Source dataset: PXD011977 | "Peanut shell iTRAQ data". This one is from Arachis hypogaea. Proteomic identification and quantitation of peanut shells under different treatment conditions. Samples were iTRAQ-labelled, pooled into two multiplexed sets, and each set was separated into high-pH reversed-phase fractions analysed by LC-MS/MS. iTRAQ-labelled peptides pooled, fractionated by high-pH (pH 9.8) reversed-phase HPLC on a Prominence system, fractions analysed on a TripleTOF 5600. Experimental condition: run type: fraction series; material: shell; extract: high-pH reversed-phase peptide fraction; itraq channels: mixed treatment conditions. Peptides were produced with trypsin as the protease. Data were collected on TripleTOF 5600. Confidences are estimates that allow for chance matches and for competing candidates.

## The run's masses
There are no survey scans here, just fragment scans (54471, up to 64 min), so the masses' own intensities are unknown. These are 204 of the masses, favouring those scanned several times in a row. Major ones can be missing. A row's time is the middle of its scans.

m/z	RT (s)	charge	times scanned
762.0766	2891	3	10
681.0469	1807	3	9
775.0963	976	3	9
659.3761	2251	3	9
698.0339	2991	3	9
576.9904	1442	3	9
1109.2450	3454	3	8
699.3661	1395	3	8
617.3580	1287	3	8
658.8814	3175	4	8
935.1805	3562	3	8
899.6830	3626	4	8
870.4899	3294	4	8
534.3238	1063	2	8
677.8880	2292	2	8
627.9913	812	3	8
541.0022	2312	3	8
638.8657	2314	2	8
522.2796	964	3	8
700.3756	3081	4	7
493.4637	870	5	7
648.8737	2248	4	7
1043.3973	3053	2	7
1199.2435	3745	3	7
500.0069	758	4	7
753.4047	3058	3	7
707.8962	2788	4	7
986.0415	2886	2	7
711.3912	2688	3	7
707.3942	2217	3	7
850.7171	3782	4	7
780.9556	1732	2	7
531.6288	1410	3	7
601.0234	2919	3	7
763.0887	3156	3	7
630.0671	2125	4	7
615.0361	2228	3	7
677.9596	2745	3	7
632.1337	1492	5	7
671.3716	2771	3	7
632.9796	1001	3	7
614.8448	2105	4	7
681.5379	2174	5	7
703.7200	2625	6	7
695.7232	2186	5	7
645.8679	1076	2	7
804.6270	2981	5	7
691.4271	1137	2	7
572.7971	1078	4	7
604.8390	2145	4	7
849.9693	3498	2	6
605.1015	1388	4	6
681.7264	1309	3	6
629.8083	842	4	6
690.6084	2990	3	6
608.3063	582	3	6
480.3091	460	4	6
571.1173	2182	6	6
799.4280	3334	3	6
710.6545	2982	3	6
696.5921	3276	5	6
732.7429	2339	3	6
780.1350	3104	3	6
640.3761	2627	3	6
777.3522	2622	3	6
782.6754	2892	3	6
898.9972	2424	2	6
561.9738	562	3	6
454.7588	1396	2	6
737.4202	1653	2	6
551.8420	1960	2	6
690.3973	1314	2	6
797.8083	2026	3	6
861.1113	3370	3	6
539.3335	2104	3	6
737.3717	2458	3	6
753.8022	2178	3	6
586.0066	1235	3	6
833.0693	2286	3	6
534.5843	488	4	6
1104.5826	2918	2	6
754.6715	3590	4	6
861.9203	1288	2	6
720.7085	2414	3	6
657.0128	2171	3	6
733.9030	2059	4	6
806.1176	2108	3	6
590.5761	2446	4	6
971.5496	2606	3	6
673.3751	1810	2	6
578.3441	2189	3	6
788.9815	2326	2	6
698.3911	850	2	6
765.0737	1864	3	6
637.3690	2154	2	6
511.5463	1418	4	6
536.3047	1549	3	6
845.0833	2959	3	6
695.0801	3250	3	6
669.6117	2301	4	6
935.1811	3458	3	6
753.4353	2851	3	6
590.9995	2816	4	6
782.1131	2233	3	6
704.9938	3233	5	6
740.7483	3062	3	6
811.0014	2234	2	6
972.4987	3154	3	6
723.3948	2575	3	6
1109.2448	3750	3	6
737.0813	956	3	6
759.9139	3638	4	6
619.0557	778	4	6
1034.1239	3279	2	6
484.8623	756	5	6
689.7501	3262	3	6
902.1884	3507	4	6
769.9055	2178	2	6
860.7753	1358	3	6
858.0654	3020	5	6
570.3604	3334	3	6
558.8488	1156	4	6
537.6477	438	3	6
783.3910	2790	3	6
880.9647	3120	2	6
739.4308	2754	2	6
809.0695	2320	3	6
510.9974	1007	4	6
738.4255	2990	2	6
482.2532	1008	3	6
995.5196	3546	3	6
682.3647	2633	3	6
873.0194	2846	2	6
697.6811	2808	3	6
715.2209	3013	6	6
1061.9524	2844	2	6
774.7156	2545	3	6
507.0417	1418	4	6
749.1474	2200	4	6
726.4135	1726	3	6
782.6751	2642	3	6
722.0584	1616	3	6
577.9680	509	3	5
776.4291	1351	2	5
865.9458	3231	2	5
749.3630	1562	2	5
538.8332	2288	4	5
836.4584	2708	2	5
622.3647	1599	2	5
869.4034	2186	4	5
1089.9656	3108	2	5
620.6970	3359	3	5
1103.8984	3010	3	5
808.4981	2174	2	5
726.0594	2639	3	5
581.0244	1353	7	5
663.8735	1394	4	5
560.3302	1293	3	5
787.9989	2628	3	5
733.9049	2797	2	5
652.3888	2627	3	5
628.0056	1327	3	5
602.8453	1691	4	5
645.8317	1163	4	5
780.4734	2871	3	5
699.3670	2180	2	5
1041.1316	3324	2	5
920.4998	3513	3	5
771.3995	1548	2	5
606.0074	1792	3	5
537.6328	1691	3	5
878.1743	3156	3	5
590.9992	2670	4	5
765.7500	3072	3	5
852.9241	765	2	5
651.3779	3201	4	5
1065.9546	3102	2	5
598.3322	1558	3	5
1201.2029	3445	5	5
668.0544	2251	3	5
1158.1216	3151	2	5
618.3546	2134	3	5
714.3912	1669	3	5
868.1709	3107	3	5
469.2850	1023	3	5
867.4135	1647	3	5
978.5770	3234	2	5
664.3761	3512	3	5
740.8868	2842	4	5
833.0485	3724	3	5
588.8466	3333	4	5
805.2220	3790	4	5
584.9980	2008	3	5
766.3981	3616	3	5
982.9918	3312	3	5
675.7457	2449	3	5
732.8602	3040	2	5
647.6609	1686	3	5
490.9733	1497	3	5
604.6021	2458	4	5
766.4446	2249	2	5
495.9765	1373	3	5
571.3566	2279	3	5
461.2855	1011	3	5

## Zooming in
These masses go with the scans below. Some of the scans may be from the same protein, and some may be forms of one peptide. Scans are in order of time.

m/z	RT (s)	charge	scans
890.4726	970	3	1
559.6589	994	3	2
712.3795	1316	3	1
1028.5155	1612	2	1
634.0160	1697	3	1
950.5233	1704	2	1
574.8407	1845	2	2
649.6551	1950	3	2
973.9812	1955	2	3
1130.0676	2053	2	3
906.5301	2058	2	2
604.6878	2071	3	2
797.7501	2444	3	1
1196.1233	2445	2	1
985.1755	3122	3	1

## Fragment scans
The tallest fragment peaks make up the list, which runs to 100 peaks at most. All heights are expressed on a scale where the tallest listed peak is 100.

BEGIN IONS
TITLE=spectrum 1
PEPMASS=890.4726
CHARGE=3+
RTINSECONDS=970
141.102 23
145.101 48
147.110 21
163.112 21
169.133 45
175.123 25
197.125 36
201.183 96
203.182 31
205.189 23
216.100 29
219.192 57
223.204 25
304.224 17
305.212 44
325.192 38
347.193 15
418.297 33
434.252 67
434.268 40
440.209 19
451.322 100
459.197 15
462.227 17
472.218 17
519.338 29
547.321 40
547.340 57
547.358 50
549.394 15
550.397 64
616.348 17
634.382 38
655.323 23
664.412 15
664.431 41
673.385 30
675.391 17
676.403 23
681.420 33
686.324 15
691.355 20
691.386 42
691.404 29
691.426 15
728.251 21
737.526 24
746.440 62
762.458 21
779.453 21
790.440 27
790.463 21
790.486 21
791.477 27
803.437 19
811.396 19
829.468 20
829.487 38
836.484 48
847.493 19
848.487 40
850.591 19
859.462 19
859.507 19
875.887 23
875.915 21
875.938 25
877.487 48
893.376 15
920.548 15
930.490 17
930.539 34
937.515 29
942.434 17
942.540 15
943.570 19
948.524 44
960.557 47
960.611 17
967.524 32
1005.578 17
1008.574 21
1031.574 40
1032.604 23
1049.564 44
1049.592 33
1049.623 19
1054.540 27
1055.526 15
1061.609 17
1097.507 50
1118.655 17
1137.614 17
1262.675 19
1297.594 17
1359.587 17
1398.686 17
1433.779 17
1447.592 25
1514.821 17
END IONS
Proposed peptides:
1. [+304.2054]-LEQATITGGSGNVEATGN[+0.9840]NVK[+304.2054]: 95%
Protein: BSD domain-containing protein (Ahy_A05g023974, A0A445D516)
Peak assignments:
internal TGG: 216.100
cleaved tag: 305.212
b(1): 418.297
y(1): 451.322
a(2): 519.338
b(2): 547.340
y(2): 550.397
y(3): 664.431
b(3): 675.391
b(4): 746.440
y(4): 779.453
b(5)-H2O: 829.468
y(5): 836.484
b(5): 847.493
y(6): 937.515
b(6)-H2O: 942.540
b(6): 960.557
y(7): 1008.574
b(7): 1061.609
b(8): 1118.655
y(8): 1137.614
b(10): 1262.675
b(12): 1433.779
b(13)-H2O: 1514.821

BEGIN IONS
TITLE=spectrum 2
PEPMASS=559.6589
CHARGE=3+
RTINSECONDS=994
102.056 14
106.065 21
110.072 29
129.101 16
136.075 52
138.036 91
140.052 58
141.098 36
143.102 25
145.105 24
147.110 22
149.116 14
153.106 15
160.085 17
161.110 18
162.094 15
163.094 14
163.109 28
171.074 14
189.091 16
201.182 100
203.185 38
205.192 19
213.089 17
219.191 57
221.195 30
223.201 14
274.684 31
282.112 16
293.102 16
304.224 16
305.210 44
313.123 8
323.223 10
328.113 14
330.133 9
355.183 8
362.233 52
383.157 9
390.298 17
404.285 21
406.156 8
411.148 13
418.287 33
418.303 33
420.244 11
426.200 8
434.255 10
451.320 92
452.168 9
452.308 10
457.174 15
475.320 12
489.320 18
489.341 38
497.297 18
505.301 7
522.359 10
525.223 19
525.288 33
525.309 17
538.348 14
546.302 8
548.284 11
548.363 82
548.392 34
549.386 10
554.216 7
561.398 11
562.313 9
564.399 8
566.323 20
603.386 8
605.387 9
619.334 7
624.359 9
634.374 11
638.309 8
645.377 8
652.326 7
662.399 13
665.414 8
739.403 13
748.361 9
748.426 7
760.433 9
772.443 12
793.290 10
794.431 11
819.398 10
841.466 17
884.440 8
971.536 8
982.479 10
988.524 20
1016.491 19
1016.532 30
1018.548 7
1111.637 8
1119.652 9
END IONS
Proposed peptides: no reliable match

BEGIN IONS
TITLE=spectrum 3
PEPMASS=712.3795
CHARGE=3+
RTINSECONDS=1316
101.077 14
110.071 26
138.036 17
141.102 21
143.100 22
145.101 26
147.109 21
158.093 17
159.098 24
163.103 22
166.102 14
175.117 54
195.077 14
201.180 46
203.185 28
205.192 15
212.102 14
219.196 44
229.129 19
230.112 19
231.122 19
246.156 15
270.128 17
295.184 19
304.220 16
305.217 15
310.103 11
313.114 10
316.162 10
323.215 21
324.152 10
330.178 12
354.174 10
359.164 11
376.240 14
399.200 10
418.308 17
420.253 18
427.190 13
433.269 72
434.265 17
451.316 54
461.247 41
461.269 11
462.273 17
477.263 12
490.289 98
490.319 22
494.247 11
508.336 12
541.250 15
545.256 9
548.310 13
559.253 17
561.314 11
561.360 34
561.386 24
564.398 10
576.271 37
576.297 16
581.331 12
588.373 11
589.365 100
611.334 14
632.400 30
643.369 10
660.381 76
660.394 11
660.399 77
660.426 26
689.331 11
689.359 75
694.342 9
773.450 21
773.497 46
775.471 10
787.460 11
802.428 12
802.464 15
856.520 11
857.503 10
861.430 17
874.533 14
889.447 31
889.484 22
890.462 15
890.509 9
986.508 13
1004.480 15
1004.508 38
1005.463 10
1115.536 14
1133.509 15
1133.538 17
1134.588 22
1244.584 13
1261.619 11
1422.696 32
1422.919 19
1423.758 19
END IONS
Proposed peptides:
1. [+304.2054]-QGVAITQEN[+0.9840]SLLDNTAR: 95%
Protein: Glucose-6-phosphate isomerase (Ahy_A08g038524, A0A445BTQ1)
Peak assignments:
y(1)-NH3: 158.093
y(1): 175.117
internal TQ-H2O: 212.102
y(2)-NH3: 229.129
internal TQ: 230.112
y(2): 246.156
y(3)-NH3: 330.178
b(1): 433.269
y(4): 461.247
b(2): 490.289
y(9)-NH3++: 494.247
y(5)-NH3: 559.253
a(3): 561.360
y(5): 576.271
b(3): 589.365
a(4): 632.400
b(4)-NH3: 643.369
b(4): 660.399
y(6): 689.359
b(5): 773.497
y(7): 802.428
b(6)-H2O: 856.520
b(6)-NH3: 857.503
b(6): 874.533
y(8): 889.484
y(9)-H2O: 986.508
y(9): 1004.508
y(10)-H2O: 1115.536
y(10): 1133.538
y(11)-NH3: 1244.584
y(11): 1261.619

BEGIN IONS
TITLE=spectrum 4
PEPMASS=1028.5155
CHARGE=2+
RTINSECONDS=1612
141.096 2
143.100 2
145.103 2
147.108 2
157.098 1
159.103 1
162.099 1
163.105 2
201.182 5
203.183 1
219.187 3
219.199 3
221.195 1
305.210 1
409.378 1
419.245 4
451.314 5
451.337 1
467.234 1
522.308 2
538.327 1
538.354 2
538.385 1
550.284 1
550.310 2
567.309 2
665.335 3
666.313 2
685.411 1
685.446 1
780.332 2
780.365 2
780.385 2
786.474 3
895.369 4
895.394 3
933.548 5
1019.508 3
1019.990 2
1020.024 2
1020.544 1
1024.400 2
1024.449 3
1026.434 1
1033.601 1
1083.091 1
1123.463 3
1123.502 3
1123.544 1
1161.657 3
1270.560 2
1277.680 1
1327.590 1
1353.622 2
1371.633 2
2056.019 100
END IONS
Proposed peptides:
1. [+304.2054]-NMDDDEVFTFSK[+304.2054]: 99%
Protein: pyridoxal 5'-phosphate synthase (glutamine hydrolyzing) (Ahy_A10g051260, A0A444WX78)
Peak assignments:
y(1): 451.314
a(2): 522.308
y(2): 538.354
b(2): 550.310
b(3): 665.335
y(3): 685.411
b(4): 780.365
y(4): 786.474
b(5): 895.369
y(5): 933.548
prec-H2O++: 1019.508
prec-NH3++: 1019.990
b(6): 1024.400
b(7): 1123.502
y(7): 1161.657
b(8): 1270.560
b(9)-H2O: 1353.622
b(9): 1371.633
prec: 2056.019

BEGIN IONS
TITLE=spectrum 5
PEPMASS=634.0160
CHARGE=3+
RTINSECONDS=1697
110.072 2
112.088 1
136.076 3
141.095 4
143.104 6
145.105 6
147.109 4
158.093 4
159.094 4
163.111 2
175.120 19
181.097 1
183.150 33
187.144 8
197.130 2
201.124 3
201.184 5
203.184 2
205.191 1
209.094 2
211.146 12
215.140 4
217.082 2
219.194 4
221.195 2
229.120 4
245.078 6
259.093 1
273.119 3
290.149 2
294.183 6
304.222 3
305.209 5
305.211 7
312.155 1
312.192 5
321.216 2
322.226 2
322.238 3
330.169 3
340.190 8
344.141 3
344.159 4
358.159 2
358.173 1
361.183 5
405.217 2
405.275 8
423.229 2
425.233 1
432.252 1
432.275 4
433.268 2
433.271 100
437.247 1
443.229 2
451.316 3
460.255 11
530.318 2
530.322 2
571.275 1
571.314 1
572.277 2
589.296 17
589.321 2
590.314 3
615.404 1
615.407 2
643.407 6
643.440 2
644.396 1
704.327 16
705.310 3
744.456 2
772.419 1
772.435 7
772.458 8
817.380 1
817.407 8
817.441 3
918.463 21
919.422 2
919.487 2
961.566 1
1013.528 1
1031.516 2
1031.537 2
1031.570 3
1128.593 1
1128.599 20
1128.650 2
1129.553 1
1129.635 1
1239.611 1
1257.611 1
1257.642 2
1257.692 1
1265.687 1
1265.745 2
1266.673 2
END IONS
Proposed peptides:
1. [+304.2054]-QPIEPLTLDEVADR: 99%
Protein: Glucose-6-phosphate isomerase (Ahy_A08g038524, A0A445BTQ1)
Peak assignments:
R-NH3 immonium: 112.088
y(1)-NH3: 158.093
y(1): 175.120
y(3)++: 181.097
internal PI-CO: 183.150
internal LT-CO: 187.144
internal LT-H2O: 197.130
internal LD-CO: 201.124
internal PI: 211.146
internal LT: 215.140
internal DE-CO: 217.082
internal LD: 229.120
internal DE: 245.078
y(2)-NH3: 273.119
y(2): 290.149
internal PLT-H2O: 294.183
cleaved tag: 305.211
internal TLD-H2O: 312.155
internal PLT: 312.192
internal TLD: 330.169
internal PIE: 340.190
y(3)-NH3: 344.159
internal LDE: 358.159
y(3): 361.183
a(1): 405.275
b(1): 433.271
y(4)-NH3: 443.229
y(4): 460.255
b(2): 530.322
y(5)-H2O: 571.275
y(5)-NH3: 572.277
y(5): 589.296
a(3): 615.407
b(3): 643.407
y(6): 704.327
a(4): 744.456
b(4): 772.458
y(7): 817.407
y(8): 918.463
y(9)-H2O: 1013.528
y(9): 1031.537
y(10): 1128.593
y(11)-H2O: 1239.611
y(11): 1257.642

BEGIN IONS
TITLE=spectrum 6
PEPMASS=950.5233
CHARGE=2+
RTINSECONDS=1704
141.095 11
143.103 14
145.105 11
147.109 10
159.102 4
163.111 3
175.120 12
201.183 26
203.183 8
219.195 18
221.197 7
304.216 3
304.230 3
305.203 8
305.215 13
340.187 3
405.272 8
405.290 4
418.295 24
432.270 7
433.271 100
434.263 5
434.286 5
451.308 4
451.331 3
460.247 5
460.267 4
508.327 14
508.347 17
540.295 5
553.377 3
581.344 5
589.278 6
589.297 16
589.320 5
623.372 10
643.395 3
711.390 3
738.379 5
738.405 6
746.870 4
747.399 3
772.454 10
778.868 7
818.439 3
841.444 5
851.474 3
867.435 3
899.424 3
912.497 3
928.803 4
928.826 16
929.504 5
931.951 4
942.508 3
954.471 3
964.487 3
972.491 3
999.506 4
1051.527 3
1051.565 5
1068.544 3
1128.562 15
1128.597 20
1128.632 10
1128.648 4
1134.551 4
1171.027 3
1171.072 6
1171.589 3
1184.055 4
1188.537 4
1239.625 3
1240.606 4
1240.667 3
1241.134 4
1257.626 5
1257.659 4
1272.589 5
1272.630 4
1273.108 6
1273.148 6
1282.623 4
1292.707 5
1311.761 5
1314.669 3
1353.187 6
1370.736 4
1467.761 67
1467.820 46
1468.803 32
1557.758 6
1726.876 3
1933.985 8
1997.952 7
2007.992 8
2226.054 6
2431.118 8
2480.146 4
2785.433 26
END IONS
Same neutral mass as scan 5, in a different charge state and at about the same time. Recurring here: that scan's b(1), b(3), b(4), y(1), y(4), y(5), y(10) and y(11).
Proposed peptides:
1. [+304.2054]-QPIEPLTLDEVADR: 99%
Protein: Glucose-6-phosphate isomerase (Ahy_A08g038524, A0A445BTQ1)
Peak assignments:
y(1): 175.120
cleaved tag: 305.215
internal PIE: 340.187
a(1): 405.272
b(1): 433.271
y(4): 460.247
y(5): 589.297
b(3): 643.395
b(4): 772.454
y(10): 1128.597
y(11)-H2O: 1239.625
y(11)-NH3: 1240.606
y(11): 1257.626
b(9): 1311.761
y(12): 1370.736
y(13): 1467.761
Likely also present: [+304.2054]-LYMEARPM[+15.9949]EDGLAEAIDDGK[+304.2054] (3+), giving y(3) 623.372, b(4) 841.444, y(7) 1051.565, y(10) 1292.707, y(16) 2007.992

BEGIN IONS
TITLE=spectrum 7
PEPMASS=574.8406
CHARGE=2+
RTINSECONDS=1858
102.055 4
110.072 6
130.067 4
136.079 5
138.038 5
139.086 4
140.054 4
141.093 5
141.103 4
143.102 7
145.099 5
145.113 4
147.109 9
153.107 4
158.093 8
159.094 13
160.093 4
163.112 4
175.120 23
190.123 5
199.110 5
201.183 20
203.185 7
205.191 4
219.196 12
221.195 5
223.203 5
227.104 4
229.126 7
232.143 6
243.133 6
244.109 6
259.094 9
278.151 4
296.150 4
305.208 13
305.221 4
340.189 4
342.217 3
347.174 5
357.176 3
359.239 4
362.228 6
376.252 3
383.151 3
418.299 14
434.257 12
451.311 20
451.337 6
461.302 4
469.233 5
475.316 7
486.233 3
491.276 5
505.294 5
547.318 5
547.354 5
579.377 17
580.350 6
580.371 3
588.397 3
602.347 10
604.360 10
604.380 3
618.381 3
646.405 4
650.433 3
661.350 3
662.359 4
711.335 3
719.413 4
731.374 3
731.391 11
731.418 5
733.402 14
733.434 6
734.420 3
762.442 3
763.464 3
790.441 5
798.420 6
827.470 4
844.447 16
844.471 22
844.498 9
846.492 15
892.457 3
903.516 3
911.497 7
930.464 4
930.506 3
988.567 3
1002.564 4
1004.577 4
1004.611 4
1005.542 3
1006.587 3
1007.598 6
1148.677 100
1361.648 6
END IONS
Proposed peptides:
1. [+304.2054]-IEGWLAR: 70%
Protein: Glucose-6-phosphate isomerase (Ahy_A08g038524, A0A445BTQ1), if the peptide is right
Peak assignments:
E immonium: 102.055
y(1)-NH3: 158.093
W immonium: 159.094
y(1): 175.120
y(2)-NH3: 229.126
y(3)-NH3: 342.217
y(3): 359.239
b(1): 418.299
y(5): 602.347
b(3): 604.360
y(6): 731.391
a(4): 762.442
b(4): 790.441
b(5): 903.516
prec: 1148.677

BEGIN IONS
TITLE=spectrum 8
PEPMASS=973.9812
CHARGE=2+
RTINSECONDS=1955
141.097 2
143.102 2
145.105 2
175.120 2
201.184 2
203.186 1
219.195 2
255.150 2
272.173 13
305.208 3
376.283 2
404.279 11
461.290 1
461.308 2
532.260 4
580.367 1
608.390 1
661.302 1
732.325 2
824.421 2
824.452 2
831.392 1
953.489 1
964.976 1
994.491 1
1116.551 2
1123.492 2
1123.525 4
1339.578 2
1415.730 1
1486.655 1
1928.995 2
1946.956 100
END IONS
Proposed peptides:
1. [+304.2054]-VGFTDEYVAEMEPR: 99%
Protein: Glucose-6-phosphate isomerase (Ahy_A08g038524, A0A445BTQ1)
Peak assignments:
y(1): 175.120
y(2)-NH3: 255.150
y(2): 272.173
a(1): 376.283
b(1): 404.279
b(2): 461.308
y(4): 532.260
a(3): 580.367
y(5): 661.302
y(6): 732.325
b(5): 824.452
y(7): 831.392
b(6): 953.489
prec-H2O++: 964.976
b(7): 1116.551
y(9): 1123.525
y(11): 1339.578
y(12): 1486.655
prec: 1946.956

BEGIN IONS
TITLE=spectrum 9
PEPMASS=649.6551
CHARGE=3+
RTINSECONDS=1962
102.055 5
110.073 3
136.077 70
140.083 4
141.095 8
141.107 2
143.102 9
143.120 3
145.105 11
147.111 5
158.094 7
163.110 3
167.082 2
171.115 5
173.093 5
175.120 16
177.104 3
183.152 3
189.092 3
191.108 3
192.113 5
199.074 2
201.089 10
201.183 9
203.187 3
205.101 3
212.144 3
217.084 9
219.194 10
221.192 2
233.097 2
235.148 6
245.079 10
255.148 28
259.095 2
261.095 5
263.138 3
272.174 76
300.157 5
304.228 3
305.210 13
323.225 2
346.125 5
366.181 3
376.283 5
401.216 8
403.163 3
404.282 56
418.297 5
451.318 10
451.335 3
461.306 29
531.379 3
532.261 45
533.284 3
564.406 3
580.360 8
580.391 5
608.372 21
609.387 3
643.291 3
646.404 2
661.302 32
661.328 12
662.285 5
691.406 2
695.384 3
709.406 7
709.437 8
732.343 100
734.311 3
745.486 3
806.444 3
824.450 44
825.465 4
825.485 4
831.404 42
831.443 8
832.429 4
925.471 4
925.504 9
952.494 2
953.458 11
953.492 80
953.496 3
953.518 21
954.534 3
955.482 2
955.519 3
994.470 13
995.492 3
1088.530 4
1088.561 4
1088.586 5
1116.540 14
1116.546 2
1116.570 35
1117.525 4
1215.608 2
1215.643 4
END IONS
The same neutral mass as scan 8, at another charge and at about the same time. The peaks in common include that scan's b(5), b(6), b(7), y(1), y(2), y(4), y(5) and y(7).
Proposed peptides:
1. [+304.2054]-VGFTDEYVAEMEPR: 99%
Protein: Glucose-6-phosphate isomerase (Ahy_A08g038524, A0A445BTQ1)
Peak assignments:
E immonium: 102.055
Y immonium: 136.077
y(1)-NH3: 158.094
internal VA: 171.115
internal AE-CO: 173.093
y(1): 175.120
internal TD-H2O: 199.074
internal AE: 201.089
internal TD: 217.084
internal DE: 245.079
y(2)-NH3: 255.148
internal YV: 263.138
y(2): 272.174
internal VAE: 300.157
internal TDE: 346.125
a(1): 376.283
y(3): 401.216
b(1): 404.282
b(2): 461.306
y(4): 532.261
b(3): 608.372
y(5)-H2O: 643.291
y(5): 661.302
b(4)-H2O: 691.406
b(4): 709.406
y(6): 732.343
b(5)-H2O: 806.444
b(5): 824.450
y(7): 831.404
b(6): 953.492
y(8): 994.470
a(7): 1088.561
b(7): 1116.546
b(8): 1215.608

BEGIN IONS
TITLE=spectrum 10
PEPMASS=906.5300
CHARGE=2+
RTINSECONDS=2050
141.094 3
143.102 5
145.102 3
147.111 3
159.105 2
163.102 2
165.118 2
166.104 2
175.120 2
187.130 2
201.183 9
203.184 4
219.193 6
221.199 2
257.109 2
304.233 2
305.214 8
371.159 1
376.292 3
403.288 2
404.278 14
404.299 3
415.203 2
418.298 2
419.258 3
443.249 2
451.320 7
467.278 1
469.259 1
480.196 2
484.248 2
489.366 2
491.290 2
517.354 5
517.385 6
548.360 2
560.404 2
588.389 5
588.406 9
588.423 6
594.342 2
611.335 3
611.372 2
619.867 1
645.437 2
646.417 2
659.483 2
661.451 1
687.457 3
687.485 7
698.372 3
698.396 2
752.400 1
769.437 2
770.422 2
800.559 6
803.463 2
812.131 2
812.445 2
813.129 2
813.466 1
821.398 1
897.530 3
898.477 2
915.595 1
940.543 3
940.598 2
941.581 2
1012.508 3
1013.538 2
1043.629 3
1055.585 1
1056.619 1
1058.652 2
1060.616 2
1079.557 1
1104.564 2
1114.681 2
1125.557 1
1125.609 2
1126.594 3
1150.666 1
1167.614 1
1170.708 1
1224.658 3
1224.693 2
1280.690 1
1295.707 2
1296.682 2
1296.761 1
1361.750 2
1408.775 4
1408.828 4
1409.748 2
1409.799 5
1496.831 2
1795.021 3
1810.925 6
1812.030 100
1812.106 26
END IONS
Proposed peptides:
1. [+304.2054]-VLAVLNEASC[+57.0215]K[+304.2054]: 99%
Protein: Glucose-6-phosphate isomerase (Ahy_A08g038524, A0A445BTQ1)
Peak assignments:
cleaved tag: 305.214
a(1): 376.292
b(1): 404.278
y(1): 451.320
a(2): 489.366
a(3): 560.404
b(3): 588.406
y(3): 698.372
y(4)-NH3: 752.400
b(5): 800.559
prec-H2O++: 897.530
y(5): 898.477
y(6): 1012.508
b(7): 1043.629
b(8): 1114.681
y(7): 1125.609
y(8): 1224.658
y(9): 1295.707
b(10): 1361.750
y(10): 1408.775

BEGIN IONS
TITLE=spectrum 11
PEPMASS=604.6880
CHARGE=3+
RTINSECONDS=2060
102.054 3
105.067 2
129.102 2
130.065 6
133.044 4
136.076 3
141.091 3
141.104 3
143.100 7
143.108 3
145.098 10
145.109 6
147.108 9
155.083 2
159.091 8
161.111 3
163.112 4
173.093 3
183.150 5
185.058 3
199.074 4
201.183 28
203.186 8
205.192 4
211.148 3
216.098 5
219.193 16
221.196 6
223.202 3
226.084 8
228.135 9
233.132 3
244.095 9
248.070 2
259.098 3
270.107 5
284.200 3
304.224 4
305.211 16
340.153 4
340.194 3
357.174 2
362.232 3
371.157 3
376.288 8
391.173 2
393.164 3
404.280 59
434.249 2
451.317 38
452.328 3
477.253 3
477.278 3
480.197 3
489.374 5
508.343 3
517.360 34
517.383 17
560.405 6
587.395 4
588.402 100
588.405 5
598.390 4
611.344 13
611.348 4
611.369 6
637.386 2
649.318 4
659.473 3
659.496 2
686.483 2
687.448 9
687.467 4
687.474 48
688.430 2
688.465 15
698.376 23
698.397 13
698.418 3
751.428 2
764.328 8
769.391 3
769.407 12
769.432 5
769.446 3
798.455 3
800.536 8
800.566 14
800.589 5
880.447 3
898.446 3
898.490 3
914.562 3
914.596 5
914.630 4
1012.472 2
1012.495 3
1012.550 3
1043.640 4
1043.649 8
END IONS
The same neutral mass as scan 10, at another charge and at about the same time. Shared peaks include scan 10's b(1), b(3), b(5), b(7), y(1), y(3) and y(6).
Proposed peptides:
1. [+304.2054]-VLAVLNEASC[+57.0215]K[+304.2054]: 99%
Protein: Glucose-6-phosphate isomerase (Ahy_A08g038524, A0A445BTQ1)
Peak assignments:
E immonium: 102.054
C(cam) immonium: 133.044
internal NE-CO: 216.098
internal NE-H2O: 226.084
internal LN: 228.135
internal NE: 244.095
internal SC[+57.0215]: 248.070
cleaved tag: 305.211
internal LNE: 357.174
a(1): 376.288
b(1): 404.280
y(1): 451.317
a(2): 489.374
b(2): 517.360
a(3): 560.405
b(3): 588.402
y(2): 611.348
a(4): 659.473
b(4): 687.474
y(3): 698.376
y(4): 769.407
b(5): 800.566
y(5)-H2O: 880.447
y(5): 898.446
b(6): 914.596
y(6): 1012.495
b(7): 1043.640

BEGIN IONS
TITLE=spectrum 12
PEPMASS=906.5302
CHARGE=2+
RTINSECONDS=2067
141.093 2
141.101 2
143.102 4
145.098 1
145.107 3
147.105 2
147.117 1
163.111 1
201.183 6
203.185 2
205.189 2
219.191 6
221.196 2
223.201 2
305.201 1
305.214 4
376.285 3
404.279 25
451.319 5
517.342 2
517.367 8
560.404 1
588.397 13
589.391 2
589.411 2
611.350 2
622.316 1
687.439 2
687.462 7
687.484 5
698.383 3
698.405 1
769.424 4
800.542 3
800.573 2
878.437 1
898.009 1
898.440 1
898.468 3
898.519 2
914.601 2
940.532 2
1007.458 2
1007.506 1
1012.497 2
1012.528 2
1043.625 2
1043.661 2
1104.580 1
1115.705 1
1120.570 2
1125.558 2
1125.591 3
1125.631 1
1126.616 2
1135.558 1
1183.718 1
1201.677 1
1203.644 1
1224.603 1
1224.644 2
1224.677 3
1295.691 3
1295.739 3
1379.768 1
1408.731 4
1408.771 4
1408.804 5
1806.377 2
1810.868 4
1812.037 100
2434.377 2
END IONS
The same precursor as scan 10 and at about the same time. Recurring here: scan 10's y(1), y(3), y(5), y(6), y(7), y(8), y(9) and y(10).
Proposed peptides:
1. [+304.2054]-VLAVLNEASC[+57.0215]K[+304.2054]: 99%
Protein: Glucose-6-phosphate isomerase (Ahy_A08g038524, A0A445BTQ1)
Peak assignments:
cleaved tag: 305.214
a(1): 376.285
b(1): 404.279
y(1): 451.319
b(2): 517.367
a(3): 560.404
b(3): 588.397
y(2): 611.350
b(4): 687.462
y(3): 698.383
y(4): 769.424
b(5): 800.542
prec-NH3++: 898.009
y(5): 898.468
b(6): 914.601
y(6): 1012.497
b(7): 1043.625
y(7): 1125.591
b(9)-H2O: 1183.718
y(8): 1224.644
y(9): 1295.691
y(10): 1408.771
prec: 1812.037

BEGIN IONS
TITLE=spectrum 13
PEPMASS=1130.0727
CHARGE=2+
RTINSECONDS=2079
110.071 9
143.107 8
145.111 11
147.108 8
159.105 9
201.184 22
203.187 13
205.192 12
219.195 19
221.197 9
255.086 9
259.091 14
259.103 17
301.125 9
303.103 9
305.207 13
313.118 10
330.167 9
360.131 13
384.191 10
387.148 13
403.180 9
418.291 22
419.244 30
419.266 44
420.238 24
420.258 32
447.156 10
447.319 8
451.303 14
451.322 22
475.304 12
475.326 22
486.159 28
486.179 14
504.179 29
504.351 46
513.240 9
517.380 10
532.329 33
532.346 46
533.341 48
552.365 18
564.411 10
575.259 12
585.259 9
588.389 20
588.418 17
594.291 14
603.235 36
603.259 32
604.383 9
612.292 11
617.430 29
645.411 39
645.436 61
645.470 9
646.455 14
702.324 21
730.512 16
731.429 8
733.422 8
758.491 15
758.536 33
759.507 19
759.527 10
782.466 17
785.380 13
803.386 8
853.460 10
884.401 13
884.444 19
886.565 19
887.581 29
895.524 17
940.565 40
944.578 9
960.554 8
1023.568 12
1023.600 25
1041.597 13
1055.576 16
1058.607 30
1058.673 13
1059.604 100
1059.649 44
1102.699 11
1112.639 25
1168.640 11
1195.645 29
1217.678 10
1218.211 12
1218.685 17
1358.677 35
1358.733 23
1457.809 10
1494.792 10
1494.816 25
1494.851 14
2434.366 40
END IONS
Proposed peptides:
1. [+42.0106]-MEGSGVVTVYGNGAITETK[+304.2054]: 90%
Protein: pyridoxal 5'-phosphate synthase (glutamine hydrolyzing) (Ahy_A10g051260, A0A444WX78)
Peak assignments:
b(2): 303.103
b(4): 447.156
y(1): 451.322
b(5)-H2O: 486.159
b(5): 504.179
y(2): 552.365
b(6): 603.235
b(7): 702.324
y(4): 782.466
b(9)-H2O: 884.401
y(5): 895.524
y(7): 1023.600

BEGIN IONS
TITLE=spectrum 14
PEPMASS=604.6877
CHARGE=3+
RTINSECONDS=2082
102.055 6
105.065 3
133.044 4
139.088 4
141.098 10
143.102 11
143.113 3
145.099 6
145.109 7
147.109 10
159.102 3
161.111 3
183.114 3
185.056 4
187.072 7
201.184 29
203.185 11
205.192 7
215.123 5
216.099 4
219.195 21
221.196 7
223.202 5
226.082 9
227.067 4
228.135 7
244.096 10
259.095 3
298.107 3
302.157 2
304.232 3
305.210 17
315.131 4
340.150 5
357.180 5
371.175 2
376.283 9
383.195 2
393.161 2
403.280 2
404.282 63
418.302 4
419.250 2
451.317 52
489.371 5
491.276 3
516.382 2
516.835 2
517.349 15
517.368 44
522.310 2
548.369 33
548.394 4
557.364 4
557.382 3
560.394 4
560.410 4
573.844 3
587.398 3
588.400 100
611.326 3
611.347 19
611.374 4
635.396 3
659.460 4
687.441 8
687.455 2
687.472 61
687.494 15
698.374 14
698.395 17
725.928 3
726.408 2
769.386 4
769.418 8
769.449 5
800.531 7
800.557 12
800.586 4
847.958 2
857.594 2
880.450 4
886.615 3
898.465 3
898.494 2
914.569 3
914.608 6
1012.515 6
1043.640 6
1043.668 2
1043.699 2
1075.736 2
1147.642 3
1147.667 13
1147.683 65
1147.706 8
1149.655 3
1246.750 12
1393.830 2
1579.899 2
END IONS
Same precursor as scan 11 and at about the same time. Shared peaks include that scan's b(6), b(7), y(1), y(2), y(3), y(4), y(5) and y(6).
Proposed peptides:
1. [+304.2054]-VLAVLNEASC[+57.0215]K[+304.2054]: 99%
Protein: Glucose-6-phosphate isomerase (Ahy_A08g038524, A0A445BTQ1)
Peak assignments:
E immonium: 102.055
C(cam) immonium: 133.044
internal LN: 228.135
internal NEA: 315.131
internal LNE: 357.180
a(1): 376.283
b(1): 404.282
y(1): 451.317
a(2): 489.371
b(2): 517.368
a(3): 560.410
b(3): 588.400
y(2): 611.347
b(4): 687.472
y(3): 698.374
y(4): 769.418
b(5): 800.557
y(5)-H2O: 880.450
y(5): 898.465
b(6): 914.608
y(6): 1012.515
b(7): 1043.640

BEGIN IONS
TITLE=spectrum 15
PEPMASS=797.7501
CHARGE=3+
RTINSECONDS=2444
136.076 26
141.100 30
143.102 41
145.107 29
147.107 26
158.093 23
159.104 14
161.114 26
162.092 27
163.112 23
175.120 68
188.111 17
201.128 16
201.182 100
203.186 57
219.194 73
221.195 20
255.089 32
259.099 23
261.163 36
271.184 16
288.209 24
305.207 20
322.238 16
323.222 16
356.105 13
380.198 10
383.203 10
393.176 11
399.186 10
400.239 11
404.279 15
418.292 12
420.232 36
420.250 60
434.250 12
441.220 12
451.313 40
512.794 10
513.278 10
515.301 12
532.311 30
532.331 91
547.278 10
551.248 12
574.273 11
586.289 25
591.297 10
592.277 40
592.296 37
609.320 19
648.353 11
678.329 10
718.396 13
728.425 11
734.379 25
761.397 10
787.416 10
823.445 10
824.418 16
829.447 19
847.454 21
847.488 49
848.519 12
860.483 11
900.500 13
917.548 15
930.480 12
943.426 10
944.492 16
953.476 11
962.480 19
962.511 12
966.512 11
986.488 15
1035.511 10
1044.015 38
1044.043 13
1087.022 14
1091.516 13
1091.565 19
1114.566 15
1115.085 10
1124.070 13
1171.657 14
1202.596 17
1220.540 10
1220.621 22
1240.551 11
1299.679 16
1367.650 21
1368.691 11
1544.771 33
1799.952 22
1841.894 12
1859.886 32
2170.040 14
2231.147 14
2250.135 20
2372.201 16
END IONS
Proposed peptides:
1. [+304.2054]-DGDK[+304.2054]FEEDISDMIIR: 99%
Protein: UDP-glucose:glycoprotein glucosyltransferase (Ahy_A10g050686, A0A445BA60)
Peak assignments:
y(1)-NH3: 158.093
y(1): 175.120
b(1): 420.232
b(4)++: 512.794
y(4)-NH3: 515.301
y(4): 532.331
b(3)-H2O: 574.273
b(3): 592.296
y(6): 734.379
y(7)-H2O: 829.447
y(8)-H2O: 944.492
y(8): 962.511
y(14)++: 986.488
b(13)-NH3++: 1044.015
b(5): 1171.657
y(10)-H2O: 1202.596
y(11): 1367.650
b(8): 1544.771
y(12): 1799.952
b(11)-H2O: 1841.894
b(11): 1859.886

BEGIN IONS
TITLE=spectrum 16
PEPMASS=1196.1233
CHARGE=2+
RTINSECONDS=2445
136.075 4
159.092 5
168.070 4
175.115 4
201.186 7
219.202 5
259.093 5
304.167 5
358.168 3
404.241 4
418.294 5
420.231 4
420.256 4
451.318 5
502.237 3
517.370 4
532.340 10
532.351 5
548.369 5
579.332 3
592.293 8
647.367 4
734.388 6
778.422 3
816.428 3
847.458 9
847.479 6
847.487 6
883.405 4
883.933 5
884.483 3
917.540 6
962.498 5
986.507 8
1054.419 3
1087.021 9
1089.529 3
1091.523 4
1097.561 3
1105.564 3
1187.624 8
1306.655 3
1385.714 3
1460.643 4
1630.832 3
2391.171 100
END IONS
The same neutral mass as scan 15, at another charge and at about the same time. The peaks in common include that scan's b(3), y(6), y(8) and y(14)++.
Proposed peptides:
1. [+304.2054]-DGDK[+304.2054]FEEDISDMIIR: 99%
Protein: UDP-glucose:glycoprotein glucosyltransferase (Ahy_A10g050686, A0A445BA60)
Peak assignments:
b(3): 592.293
y(5): 647.367
y(6): 734.388
y(7): 847.479
y(8): 962.498
y(14)++: 986.507
y(9): 1091.523
prec-NH3++: 1187.624

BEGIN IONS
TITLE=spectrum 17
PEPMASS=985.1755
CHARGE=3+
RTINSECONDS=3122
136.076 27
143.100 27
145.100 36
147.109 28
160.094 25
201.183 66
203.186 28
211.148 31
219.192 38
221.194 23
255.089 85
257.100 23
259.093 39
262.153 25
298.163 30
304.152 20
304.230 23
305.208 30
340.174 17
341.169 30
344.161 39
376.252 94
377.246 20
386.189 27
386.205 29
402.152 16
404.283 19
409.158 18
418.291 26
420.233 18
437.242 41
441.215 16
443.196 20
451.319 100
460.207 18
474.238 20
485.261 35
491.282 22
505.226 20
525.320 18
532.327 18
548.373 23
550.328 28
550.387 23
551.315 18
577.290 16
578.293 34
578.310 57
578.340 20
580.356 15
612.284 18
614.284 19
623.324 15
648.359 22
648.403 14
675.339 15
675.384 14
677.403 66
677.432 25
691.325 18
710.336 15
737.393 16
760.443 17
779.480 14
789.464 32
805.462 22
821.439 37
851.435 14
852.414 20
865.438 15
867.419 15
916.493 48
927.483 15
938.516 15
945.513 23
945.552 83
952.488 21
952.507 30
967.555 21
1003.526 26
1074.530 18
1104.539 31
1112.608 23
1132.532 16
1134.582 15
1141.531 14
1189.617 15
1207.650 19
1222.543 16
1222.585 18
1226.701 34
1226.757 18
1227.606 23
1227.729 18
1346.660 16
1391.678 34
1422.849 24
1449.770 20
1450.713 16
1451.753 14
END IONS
Proposed peptides:
1. [+304.2054]-ASDPLQSMQEINQNFPSIVSSLSR isolated at M+1: 55%
2. [+304.2054]-ASDPLQSMQEINQN[+0.9840]FPSIVSSLSR: 10%
The extra dalton could be deamidation or an isotope peak.
Protein: UDP-glucose:glycoprotein glucosyltransferase (Ahy_A10g050686, A0A445BA60), if the peptide is right
Peak assignments (best match):
y(2): 262.153
b(1): 376.252
b(3): 578.310
y(6): 648.359
b(6): 916.493
y(9): 945.552
b(7): 1003.526
y(19)-NH3++: 1074.530
b(8): 1134.582
y(11)-NH3: 1189.617
b(10): 1391.678

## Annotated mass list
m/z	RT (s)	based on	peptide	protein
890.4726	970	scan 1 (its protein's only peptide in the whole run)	[+304.2054]-LEQATITGGSGNVEATGN[+0.9840]NVK[+304.2054]	BSD domain-containing protein (A0A445D516) (rests on one peptide)
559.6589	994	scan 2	not assigned	-
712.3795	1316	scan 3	[+304.2054]-QGVAITQEN[+0.9840]SLLDNTAR	Glucose-6-phosphate isomerase (A0A445BTQ1)
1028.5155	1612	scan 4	[+304.2054]-NMDDDEVFTFSK[+304.2054]	pyridoxal 5'-phosphate synthase (glutamine hydrolyzing) (A0A444WX78)
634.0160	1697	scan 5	[+304.2054]-QPIEPLTLDEVADR	Glucose-6-phosphate isomerase (A0A445BTQ1)
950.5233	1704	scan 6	[+304.2054]-QPIEPLTLDEVADR	Glucose-6-phosphate isomerase (A0A445BTQ1)
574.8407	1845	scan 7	[+304.2054]-IEGWLAR (uncertain)	Glucose-6-phosphate isomerase (A0A445BTQ1), if the peptide is right
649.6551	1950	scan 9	[+304.2054]-VGFTDEYVAEMEPR	Glucose-6-phosphate isomerase (A0A445BTQ1)
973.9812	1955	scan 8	[+304.2054]-VGFTDEYVAEMEPR	Glucose-6-phosphate isomerase (A0A445BTQ1)
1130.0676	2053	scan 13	[+42.0106]-MEGSGVVTVYGNGAITETK[+304.2054]	pyridoxal 5'-phosphate synthase (glutamine hydrolyzing) (A0A444WX78)
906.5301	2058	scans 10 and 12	[+304.2054]-VLAVLNEASC[+57.0215]K[+304.2054]	Glucose-6-phosphate isomerase (A0A445BTQ1)
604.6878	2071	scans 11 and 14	[+304.2054]-VLAVLNEASC[+57.0215]K[+304.2054]	Glucose-6-phosphate isomerase (A0A445BTQ1)
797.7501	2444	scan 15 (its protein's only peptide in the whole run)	[+304.2054]-DGDK[+304.2054]FEEDISDMIIR	UDP-glucose:glycoprotein glucosyltransferase (A0A445BA60) (rests on one peptide)
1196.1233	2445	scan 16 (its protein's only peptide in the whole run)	[+304.2054]-DGDK[+304.2054]FEEDISDMIIR	UDP-glucose:glycoprotein glucosyltransferase (A0A445BA60) (rests on one peptide)
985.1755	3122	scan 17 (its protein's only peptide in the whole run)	[+304.2054]-ASDPLQSMQEINQNFPSIVSSLSR isolated at M+1 (uncertain)	UDP-glucose:glycoprotein glucosyltransferase (A0A445BA60), if the peptide is right (rests on one peptide)

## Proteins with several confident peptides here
- Scans 3, 5, 6, 8, 9, 10, 11, 12 and 14: 4 peptides of Glucose-6-phosphate isomerase (Ahy_A08g038524, A0A445BTQ1). These scans cover residues 645-658, 823-839 and 1087-1111 of its 1161 residues. Scan 7 may belong here too.
- Scans 4 and 13: 2 peptides of pyridoxal 5'-phosphate synthase (glutamine hydrolyzing) (Ahy_A10g051260, A0A444WX78). These scans cover residues 1-19 and 192-203 of its 309 residues.